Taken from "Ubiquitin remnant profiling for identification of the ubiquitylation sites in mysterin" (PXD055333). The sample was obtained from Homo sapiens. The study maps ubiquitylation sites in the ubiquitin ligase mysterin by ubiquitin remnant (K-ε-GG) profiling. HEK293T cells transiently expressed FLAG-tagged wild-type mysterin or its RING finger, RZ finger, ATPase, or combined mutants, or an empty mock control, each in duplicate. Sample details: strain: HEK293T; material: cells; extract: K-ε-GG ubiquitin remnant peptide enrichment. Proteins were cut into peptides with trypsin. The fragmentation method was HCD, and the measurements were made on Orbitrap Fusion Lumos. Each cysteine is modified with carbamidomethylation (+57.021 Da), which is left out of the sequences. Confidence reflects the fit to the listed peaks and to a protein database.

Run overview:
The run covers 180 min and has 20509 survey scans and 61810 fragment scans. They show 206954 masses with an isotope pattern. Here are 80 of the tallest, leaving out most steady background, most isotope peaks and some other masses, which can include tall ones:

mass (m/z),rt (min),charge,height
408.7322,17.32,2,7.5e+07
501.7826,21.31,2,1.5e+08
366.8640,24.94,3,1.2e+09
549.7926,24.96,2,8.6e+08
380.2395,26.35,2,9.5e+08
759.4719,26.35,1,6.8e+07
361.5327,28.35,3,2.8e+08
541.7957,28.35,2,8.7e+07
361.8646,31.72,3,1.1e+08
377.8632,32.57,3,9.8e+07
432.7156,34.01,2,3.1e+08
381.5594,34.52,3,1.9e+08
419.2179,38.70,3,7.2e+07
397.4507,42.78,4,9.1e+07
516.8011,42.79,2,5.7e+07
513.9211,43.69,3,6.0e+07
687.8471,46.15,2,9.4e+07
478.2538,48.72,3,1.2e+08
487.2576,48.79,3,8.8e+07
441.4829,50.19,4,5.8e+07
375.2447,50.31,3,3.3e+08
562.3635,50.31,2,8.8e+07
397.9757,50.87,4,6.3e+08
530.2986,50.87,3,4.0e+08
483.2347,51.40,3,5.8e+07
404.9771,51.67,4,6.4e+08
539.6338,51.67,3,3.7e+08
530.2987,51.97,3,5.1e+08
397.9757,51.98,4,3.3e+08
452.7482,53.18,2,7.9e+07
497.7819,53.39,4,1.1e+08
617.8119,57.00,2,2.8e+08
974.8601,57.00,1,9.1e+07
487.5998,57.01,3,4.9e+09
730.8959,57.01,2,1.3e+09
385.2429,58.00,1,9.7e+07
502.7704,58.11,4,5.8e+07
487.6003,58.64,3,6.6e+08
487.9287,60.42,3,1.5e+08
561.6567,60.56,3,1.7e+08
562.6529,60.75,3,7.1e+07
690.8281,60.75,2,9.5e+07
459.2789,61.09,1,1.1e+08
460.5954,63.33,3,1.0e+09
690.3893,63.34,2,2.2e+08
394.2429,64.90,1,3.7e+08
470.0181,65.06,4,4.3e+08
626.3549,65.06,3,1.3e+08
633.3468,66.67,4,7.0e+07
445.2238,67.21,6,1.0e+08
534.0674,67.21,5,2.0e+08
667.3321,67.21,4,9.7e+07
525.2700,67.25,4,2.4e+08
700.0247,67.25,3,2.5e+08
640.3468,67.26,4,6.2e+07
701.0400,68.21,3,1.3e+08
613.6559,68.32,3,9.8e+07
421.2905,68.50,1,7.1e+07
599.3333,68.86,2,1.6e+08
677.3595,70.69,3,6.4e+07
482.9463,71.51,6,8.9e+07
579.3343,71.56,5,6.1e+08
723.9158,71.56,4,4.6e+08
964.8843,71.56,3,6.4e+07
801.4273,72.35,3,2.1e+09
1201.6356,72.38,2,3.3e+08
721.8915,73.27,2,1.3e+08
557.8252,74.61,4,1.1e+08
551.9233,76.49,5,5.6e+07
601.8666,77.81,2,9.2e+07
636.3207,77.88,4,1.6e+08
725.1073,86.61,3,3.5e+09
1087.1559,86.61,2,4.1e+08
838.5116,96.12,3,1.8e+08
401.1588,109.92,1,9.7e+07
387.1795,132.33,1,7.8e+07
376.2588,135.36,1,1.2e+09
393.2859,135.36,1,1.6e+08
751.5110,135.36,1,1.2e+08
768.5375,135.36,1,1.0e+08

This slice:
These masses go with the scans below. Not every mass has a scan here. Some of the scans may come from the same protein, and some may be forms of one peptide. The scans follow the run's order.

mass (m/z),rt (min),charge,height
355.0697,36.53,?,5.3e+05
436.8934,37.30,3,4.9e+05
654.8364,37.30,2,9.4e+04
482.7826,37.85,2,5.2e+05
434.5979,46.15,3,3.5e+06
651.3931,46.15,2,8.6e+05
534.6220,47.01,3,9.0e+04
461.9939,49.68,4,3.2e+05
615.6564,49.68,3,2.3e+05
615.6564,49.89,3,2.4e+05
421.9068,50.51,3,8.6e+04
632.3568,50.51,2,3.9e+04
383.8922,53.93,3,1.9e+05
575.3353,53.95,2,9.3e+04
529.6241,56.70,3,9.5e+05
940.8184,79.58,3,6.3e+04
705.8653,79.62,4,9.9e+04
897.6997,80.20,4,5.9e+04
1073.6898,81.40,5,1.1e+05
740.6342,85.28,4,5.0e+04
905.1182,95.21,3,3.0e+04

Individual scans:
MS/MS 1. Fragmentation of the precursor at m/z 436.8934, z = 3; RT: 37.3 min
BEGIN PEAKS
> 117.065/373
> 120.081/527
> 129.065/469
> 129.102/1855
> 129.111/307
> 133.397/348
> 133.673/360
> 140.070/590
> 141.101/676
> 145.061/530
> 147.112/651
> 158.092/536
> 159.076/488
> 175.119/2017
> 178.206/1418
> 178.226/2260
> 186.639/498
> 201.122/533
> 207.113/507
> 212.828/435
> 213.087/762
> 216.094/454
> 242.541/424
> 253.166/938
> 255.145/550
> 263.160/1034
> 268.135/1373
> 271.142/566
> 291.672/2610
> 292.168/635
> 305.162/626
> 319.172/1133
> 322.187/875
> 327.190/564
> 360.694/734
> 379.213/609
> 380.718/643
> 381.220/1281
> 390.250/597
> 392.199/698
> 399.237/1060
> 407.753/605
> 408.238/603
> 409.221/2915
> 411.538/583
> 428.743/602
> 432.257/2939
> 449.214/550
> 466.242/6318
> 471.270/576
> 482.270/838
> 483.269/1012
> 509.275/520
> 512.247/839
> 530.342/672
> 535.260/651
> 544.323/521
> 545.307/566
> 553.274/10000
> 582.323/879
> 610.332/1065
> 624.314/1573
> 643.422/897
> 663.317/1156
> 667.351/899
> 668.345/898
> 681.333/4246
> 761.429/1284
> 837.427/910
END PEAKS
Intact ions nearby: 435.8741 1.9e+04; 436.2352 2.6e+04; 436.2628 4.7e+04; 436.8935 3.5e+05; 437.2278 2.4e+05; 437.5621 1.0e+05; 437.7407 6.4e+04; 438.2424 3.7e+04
Peaks accounted for:
117.065: internal SG-CO
120.081: Imm-F
129.065: internal GA
145.061: internal SG
158.092: y_1-NH3
159.076: internal AS
175.119: y_1
213.087: b_2-NH3
268.135: y_5-H2O++
305.162: y_2-NH3
322.187: y_2
392.199: y_3-NH3
399.237: internal K(+114.04)GV
409.221: y_3
449.214: y_4-NH3
466.242: y_4
512.247: b_4-NH3
535.260: y_5-H2O
553.274: y_5
610.332: b_5-H2O
624.314: y_6
663.317: y_7-H2O
667.351: b_6-H2O
668.345: b_6-NH3
681.333: y_7
837.427: y_9
Rank 1: QTK(+114.04)GVGASGSFR
Chance of being right: 99%
From: Histone H1.0 (H1-0, P07305)

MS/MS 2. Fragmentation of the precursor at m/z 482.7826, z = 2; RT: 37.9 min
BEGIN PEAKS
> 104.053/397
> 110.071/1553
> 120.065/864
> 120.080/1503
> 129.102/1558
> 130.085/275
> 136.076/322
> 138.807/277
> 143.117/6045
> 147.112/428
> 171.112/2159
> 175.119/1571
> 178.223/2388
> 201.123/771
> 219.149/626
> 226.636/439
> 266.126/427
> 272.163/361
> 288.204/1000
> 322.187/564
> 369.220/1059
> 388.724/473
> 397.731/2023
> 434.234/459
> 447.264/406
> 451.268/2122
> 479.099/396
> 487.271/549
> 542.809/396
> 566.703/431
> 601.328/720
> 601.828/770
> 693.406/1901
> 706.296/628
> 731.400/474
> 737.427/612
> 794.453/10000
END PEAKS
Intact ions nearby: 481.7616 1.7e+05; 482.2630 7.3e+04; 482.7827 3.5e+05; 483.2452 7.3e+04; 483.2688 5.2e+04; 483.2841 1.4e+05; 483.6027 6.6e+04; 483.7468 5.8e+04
Peaks accounted for:
136.076: Imm-Y
175.119: y_1
201.123: b_2
272.163: b_3
288.204: y_2
434.234: y_3-NH3
451.268: y_3
693.406: y_4
Rank 1: VTAK(+114.04)YIR
Chance of being right: 98%
From: Zinc finger protein 462 (ZNF462, Q96JM2)

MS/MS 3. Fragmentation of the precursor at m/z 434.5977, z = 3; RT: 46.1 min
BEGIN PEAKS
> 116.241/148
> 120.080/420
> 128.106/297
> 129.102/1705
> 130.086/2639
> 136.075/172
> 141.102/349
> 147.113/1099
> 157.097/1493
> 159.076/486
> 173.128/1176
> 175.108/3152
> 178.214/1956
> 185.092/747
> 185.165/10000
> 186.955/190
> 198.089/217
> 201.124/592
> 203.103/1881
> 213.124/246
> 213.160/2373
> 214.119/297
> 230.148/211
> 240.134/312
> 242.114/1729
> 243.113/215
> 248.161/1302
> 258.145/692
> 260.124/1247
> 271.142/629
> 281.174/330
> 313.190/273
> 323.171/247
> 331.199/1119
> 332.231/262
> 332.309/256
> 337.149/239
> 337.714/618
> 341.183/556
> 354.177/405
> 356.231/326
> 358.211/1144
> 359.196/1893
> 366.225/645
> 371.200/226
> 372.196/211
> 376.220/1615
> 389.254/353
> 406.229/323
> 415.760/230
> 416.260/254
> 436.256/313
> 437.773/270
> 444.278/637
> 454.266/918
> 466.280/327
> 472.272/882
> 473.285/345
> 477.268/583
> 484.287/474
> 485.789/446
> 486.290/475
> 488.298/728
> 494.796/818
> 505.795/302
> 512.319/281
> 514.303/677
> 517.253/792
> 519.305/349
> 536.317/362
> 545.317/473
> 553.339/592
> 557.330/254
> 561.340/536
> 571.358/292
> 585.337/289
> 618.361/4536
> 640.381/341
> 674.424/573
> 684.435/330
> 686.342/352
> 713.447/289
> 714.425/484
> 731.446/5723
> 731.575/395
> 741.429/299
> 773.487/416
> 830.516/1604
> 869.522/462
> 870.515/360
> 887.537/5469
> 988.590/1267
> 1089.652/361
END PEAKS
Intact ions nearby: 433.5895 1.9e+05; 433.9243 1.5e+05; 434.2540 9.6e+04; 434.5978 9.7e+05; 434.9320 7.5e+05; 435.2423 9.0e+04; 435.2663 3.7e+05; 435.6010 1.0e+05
Peaks accounted for:
129.102: y_1-H2O
130.086: y_1-NH3
147.113: y_1
157.097: internal GV
159.076: internal TG
173.128: internal VT-CO
175.108: internal TT-CO
185.092: internal TT-H2O
185.165: a_2
201.124: internal VT
203.103: internal TT
213.160: b_2
230.148: y_2-H2O
240.134: internal TGV-H2O
242.114: internal TTG-H2O
248.161: y_2
258.145: internal TGV
260.124: internal TTG
356.231: internal LK(+114.04)
358.211: y_3-H2O
359.196: y_3-NH3
366.225: y_5++
376.220: y_3
415.760: y_6++
454.266: b_5-H2O
472.272: b_5
484.287: internal LK(+114.04)Q
485.789: y_8-H2O++
486.290: y_8-H2O++ isotope
494.796: y_8++
512.319: internal GVLK(+114.04)
519.305: b_9-NH3++
536.317: y_9-H2O++
545.317: y_9++
553.339: b_6-H2O
585.337: internal LK(+114.04)QT
618.361: y_4
684.435: b_7
714.425: y_5-NH3
731.446: y_5
830.516: y_6
869.522: y_7-H2O
870.515: y_7-NH3
887.537: y_7
988.590: y_8
Rank 1: LVTTGVLK(+114.04)QTK
Chance of being right: 99%
From: Histone H1.0 (H1-0, P07305)

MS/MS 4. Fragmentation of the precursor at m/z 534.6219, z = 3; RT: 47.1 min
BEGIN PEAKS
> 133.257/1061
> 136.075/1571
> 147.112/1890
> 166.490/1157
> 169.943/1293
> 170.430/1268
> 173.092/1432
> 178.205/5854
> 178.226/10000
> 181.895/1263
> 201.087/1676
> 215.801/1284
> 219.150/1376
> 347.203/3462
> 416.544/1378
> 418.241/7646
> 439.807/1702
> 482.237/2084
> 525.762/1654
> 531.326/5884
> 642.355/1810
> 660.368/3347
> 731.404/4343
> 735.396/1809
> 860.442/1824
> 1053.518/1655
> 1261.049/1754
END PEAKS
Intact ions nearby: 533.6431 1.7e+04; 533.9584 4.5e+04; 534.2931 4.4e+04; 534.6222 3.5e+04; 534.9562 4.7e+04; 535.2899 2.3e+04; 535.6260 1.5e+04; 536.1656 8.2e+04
Peaks accounted for:
173.092: internal AT
201.087: internal EA
347.203: y_3
418.241: y_4
531.326: y_5
642.355: y_6-H2O
660.368: y_6
731.404: y_7
860.442: y_8
1053.518: b_8-H2O
Rank 1: EK(+114.04)EKLEAELATAR
Chance of being right: 60%
Other contenders: EKEK(+114.04)LEAELATAR (confidence 35%)
Positional isomers that this scan does not fully resolve.
From: Angiomotin (AMOT, Q4VCS5)

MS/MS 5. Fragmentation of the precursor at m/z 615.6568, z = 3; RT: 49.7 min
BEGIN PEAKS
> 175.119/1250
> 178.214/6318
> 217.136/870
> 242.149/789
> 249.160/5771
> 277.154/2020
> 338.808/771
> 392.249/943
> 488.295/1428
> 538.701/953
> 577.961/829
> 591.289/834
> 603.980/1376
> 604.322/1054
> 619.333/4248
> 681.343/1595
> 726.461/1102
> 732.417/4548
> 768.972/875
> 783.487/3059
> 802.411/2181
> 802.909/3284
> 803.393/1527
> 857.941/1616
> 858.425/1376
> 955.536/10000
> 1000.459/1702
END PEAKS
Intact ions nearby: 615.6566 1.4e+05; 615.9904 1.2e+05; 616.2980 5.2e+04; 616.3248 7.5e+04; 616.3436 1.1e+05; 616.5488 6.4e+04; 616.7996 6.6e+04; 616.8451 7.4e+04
Peaks accounted for:
175.119: y_1
242.149: b_2
488.295: y_4
577.961: y_13+++
619.333: y_5
681.343: y_11++
732.417: y_6
802.411: y_12++
802.909: y_12++ isotope
1000.459: b_7
Rank 1: IQK(+114.04)EEEEILMANKR
Chance of being right: 99%
From: Angiomotin (AMOT, Q4VCS5)

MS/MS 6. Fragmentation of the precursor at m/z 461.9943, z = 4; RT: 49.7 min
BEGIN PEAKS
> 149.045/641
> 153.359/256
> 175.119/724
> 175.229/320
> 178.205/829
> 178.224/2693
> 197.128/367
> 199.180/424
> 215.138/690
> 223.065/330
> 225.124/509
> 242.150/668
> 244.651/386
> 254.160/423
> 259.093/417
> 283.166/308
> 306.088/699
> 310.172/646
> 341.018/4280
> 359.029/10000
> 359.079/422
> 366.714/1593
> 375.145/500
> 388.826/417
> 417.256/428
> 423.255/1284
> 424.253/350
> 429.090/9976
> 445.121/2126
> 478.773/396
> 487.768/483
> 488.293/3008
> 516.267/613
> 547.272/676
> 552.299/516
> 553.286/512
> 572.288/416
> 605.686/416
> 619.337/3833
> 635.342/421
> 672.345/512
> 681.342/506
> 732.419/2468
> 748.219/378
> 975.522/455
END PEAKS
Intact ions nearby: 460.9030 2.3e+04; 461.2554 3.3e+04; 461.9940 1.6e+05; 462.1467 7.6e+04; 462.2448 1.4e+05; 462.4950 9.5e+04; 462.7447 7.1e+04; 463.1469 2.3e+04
Same neutral mass as scan 5, at another charge and at about the same time. The peaks in common include that scan's b_2, y_1, y_4, y_5, y_6 and y_11++.
Peaks accounted for:
175.119: y_1
225.124: b_2-NH3
242.150: b_2
244.651: y_4++
310.172: y_5++
366.714: y_6++
417.256: y_3
423.255: y_7++
478.773: y_8-H2O++
488.293: y_4
552.299: y_9++
619.337: y_5
681.342: y_11++
732.419: y_6
Rank 1: IQK(+114.04)EEEEILMANKR
Chance of being right: 99%
From: Angiomotin (AMOT, Q4VCS5)

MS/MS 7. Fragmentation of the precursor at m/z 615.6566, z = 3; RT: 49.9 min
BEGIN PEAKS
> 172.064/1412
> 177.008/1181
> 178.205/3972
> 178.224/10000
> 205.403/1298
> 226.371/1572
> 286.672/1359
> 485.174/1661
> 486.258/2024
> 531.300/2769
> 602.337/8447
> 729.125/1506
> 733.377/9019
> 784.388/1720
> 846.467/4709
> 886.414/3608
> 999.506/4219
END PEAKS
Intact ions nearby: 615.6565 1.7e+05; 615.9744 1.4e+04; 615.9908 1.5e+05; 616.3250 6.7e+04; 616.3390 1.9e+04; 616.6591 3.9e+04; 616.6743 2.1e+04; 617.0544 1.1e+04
Peaks accounted for:
531.300: y_3
602.337: y_4
733.377: y_5
846.467: y_6
886.414: b_7
999.506: b_8
Rank 1: IQKEEEEILMANK(+114.04)R
Chance of being right: 90%
From: Angiomotin (AMOT, Q4VCS5)

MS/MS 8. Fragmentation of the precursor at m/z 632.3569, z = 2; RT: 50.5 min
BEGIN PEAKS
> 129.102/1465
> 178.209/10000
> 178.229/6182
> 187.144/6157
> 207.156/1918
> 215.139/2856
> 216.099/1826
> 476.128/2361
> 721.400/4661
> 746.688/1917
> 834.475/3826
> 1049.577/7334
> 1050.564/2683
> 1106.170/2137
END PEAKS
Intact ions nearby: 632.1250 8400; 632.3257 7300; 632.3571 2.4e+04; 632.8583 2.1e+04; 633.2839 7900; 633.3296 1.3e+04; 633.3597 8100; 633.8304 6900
Peaks accounted for:
129.102: y_1-H2O
187.144: a_2
215.139: b_2
216.099: internal SQ
721.400: y_5
834.475: y_6
1049.577: y_8
Rank 1: TISQLFAK(+114.04)NK
Chance of being right: 85%
From: Angiomotin (AMOT, Q4VCS5)

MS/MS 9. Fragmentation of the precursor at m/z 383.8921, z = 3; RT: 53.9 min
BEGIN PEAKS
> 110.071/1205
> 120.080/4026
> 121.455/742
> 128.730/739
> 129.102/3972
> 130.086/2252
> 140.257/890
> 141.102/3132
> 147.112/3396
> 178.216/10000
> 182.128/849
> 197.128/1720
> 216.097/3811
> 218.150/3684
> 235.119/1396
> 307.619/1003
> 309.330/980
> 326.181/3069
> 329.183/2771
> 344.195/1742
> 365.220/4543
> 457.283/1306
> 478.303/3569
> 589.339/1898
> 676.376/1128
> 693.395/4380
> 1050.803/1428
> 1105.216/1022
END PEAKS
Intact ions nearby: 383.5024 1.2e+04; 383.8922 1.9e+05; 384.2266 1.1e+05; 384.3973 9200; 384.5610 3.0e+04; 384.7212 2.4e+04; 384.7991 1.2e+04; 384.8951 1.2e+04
Peaks accounted for:
120.080: Imm-F
129.102: y_1-H2O
130.086: y_1-NH3
147.112: y_1
216.097: internal SQ
218.150: y_2
326.181: b_2-H2O
329.183: internal ISQ
344.195: b_2
365.220: y_3
457.283: b_3
478.303: y_4
589.339: y_5-NH3
676.376: y_6-NH3
693.395: y_6
Rank 1: K(+114.04)TISQLFAK
Chance of being right: 99%
From: Angiomotin (AMOT, Q4VCS5)

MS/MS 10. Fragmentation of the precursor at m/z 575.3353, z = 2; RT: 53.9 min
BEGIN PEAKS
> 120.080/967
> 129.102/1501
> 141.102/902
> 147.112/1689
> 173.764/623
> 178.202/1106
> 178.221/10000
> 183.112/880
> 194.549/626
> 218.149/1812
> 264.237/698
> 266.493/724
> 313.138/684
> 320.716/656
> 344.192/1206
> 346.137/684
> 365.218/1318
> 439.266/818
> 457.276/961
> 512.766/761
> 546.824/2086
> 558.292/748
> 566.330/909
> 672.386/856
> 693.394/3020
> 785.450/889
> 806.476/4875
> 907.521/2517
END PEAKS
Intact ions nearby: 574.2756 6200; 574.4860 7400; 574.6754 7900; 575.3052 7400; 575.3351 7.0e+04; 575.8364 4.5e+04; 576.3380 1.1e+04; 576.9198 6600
Same neutral mass as scan 9, at another charge and at about the same time. Shared peaks include that scan's b_2, b_3, y_1, y_2, y_3 and y_6.
Peaks accounted for:
120.080: Imm-F
129.102: y_1-H2O
147.112: y_1
218.149: y_2
344.192: b_2
365.218: y_3
439.266: b_3-H2O
457.276: b_3
566.330: parent-H2O++
693.394: y_6
785.450: b_6
806.476: y_7
907.521: y_8
Rank 1: K(+114.04)TISQLFAK
Chance of being right: 99%
From: Angiomotin (AMOT, Q4VCS5)

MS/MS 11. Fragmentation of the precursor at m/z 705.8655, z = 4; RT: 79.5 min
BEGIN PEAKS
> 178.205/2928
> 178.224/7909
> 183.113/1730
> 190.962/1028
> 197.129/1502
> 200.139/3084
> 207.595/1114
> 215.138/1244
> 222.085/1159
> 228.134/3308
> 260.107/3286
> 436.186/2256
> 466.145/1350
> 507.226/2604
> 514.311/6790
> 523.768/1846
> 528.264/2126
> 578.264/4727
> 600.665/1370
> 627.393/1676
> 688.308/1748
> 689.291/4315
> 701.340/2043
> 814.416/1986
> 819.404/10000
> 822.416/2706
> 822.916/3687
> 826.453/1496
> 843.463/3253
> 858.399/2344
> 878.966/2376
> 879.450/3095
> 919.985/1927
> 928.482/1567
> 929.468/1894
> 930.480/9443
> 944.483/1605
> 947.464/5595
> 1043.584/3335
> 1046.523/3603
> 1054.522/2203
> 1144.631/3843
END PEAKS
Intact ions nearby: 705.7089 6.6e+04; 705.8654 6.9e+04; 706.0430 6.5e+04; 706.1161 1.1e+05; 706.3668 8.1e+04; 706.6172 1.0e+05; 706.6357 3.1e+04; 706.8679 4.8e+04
Peaks accounted for:
200.139: a_2
228.134: b_2
260.107: internal MQ
436.186: y_3
507.226: y_4
523.768: y_9++
578.264: y_5
688.308: y_6-H2O
689.291: y_6-NH3
819.404: y_7
822.416: b_13-H2O++
822.916: b_13-NH3++
878.966: b_14-H2O++
879.450: b_14-NH3++
928.482: b_15-H2O++
929.468: y_8-H2O
930.480: y_15++
944.483: b_8-NH3
947.464: y_8
1046.523: y_9
Rank 1: QVYVDKVEK(+114.04)MQQALVQLQAACEK
Chance of being right: 60%
Other contenders: QVYVDK(+114.04)VEKMQQALVQLQAACEK (confidence 30%)
Positional isomers that this scan does not fully resolve.
From: Angiomotin (AMOT, Q4VCS5)

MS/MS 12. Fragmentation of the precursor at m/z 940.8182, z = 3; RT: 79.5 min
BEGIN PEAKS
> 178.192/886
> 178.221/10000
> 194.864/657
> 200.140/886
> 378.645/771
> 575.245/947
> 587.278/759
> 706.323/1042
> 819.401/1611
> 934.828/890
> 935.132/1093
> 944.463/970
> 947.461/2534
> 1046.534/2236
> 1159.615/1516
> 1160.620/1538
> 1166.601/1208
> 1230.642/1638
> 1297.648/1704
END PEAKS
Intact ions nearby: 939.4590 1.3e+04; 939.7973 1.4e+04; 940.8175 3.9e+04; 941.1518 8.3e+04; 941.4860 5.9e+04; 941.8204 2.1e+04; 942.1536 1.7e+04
Peaks accounted for:
200.140: a_2
587.278: b_5-H2O
706.323: y_6
819.401: y_7
934.828: parent-H2O+++
935.132: parent-NH3+++
944.463: b_8-NH3
947.461: y_8
1046.534: y_9
1159.615: y_10
1160.620: y_10 isotope
1230.642: y_11
Rank 1: QVYVDKVEK(+114.04)MQQALVQLQAACEK
Chance of being right: 50%
Other contenders: QVYVDK(+114.04)VEKMQQALVQLQAACEK (confidence 40%)
Positional isomers that this scan does not fully resolve.
From: Angiomotin (AMOT, Q4VCS5)

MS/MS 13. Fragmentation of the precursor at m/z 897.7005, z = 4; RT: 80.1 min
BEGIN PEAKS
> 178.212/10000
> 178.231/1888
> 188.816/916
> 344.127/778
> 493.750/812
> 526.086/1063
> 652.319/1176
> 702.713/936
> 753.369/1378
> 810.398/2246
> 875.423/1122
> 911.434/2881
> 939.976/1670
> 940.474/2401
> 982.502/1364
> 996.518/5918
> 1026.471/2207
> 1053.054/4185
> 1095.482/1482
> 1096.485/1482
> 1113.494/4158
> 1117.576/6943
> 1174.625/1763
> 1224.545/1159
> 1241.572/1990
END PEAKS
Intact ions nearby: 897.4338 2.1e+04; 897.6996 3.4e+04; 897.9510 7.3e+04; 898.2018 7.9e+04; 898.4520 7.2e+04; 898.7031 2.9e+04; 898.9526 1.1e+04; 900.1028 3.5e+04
Peaks accounted for:
652.319: y_4
753.369: y_5
810.398: y_6
911.434: y_7
939.976: b_15++
940.474: b_15++ isotope
996.518: b_16++
1026.471: y_8
1053.054: b_17++
1095.482: y_9-H2O
1096.485: y_9-NH3
1113.494: y_9
1117.576: b_18++
1224.545: y_10-NH3
1241.572: y_10
Rank 1: VFSVTHIK(+114.04)TIHQEDELIEIQSDTGTWYQR
Chance of being right: 90%
From: Synaptic vesicle glycoprotein 2A (SV2A, Q7L0J3)

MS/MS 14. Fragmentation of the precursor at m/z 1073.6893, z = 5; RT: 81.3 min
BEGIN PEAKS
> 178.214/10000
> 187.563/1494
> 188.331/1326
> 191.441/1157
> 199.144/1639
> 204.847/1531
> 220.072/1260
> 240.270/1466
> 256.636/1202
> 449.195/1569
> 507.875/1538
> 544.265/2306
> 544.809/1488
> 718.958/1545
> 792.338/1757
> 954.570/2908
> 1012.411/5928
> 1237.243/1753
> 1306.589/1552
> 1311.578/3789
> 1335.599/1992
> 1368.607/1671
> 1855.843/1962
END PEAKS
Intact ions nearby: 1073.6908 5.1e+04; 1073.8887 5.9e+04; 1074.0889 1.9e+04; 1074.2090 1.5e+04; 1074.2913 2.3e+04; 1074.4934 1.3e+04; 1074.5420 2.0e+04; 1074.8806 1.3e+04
Peaks accounted for: -
Rank 1: unidentified

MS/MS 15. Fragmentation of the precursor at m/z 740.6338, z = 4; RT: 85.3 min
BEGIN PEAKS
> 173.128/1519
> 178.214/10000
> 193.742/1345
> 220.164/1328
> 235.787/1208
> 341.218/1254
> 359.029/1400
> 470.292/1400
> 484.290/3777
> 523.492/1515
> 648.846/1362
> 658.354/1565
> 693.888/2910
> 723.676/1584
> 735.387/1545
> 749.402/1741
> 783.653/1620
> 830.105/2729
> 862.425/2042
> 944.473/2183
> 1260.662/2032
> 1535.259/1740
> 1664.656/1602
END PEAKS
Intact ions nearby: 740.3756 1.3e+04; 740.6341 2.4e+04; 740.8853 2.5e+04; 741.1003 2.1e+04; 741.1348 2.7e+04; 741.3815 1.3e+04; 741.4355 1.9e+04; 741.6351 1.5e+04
Peaks accounted for:
341.218: internal LVQ
658.354: y_11++
693.888: y_12++
749.402: y_13-NH3++
862.425: y_7
944.473: b_8
Rank 1: (-17.03)-QVYVDKVEK(+114.04)MQQALVQLQAACEKR
Chance of being right: 50%
Other contenders: (-17.03)-QVYVDK(+114.04)VEKMQQALVQLQAACEKR (confidence 10%)
Positional isomers that this scan does not fully resolve.
From: Angiomotin (AMOT, Q4VCS5), if the peptide is right

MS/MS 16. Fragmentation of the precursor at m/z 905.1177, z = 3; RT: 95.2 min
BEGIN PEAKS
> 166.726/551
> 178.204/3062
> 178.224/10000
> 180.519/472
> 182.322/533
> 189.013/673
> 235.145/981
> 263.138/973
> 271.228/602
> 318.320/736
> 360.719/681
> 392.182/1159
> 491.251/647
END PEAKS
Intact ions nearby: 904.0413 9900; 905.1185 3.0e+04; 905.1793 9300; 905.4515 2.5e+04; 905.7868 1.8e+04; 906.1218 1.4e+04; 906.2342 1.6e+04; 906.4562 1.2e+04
Peaks accounted for:
235.145: a_2
263.138: b_2
392.182: b_3
491.251: b_4
Rank 1: YVEVYEINNEDVDALMK(+114.04)SLQVK
Chance of being right: 55%
From: G-rich sequence factor 1 (GRSF1, Q12849), if the peptide is right

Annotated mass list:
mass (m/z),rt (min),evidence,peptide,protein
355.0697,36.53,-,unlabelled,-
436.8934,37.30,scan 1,QTK(+114.04)GVGASGSFR,H1-0
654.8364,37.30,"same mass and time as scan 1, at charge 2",QTK(+114.04)GVGASGSFR,H1-0
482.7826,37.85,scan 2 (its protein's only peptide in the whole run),VTAK(+114.04)YIR,ZNF462 (rests on one peptide)
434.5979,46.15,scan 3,LVTTGVLK(+114.04)QTK,H1-0
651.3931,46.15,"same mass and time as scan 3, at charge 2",LVTTGVLK(+114.04)QTK,H1-0
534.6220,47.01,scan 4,EK(+114.04)EKLEAELATAR (site uncertain),AMOT
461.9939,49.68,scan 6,IQK(+114.04)EEEEILMANKR,AMOT
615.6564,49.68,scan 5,IQK(+114.04)EEEEILMANKR,AMOT
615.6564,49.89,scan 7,IQKEEEEILMANK(+114.04)R,AMOT
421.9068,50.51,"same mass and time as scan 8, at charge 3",TISQLFAK(+114.04)NK,AMOT
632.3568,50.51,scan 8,TISQLFAK(+114.04)NK,AMOT
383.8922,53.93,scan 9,K(+114.04)TISQLFAK,AMOT
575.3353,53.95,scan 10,K(+114.04)TISQLFAK,AMOT
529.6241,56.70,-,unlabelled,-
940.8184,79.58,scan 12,QVYVDKVEK(+114.04)MQQALVQLQAACEK (site uncertain),AMOT
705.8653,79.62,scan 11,QVYVDKVEK(+114.04)MQQALVQLQAACEK (site uncertain),AMOT
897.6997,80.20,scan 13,VFSVTHIK(+114.04)TIHQEDELIEIQSDTGTWYQR,SV2A
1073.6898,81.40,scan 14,unlabelled,-
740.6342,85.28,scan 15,(-17.03)-QVYVDKVEK(+114.04)MQQALVQLQAACEKR (only a guess),"AMOT, if the peptide is right"
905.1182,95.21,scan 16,YVEVYEINNEDVDALMK(+114.04)SLQVK (uncertain),"GRSF1, if the peptide is right"

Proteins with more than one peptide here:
- Scans 1 and 3: 2 peptides of Histone H1.0 (H1-0, P07305). These scans cover residues 75-94 of its 194 residues.
- Scans 4, 5, 6, 7, 8, 9, 10, 11 and 12: 5 peptides of Angiomotin (AMOT, Q4VCS5). These scans cover residues 535-545, 550-562, 597-619 and 727-740 of its 1084 residues. Scan 15 may belong here too.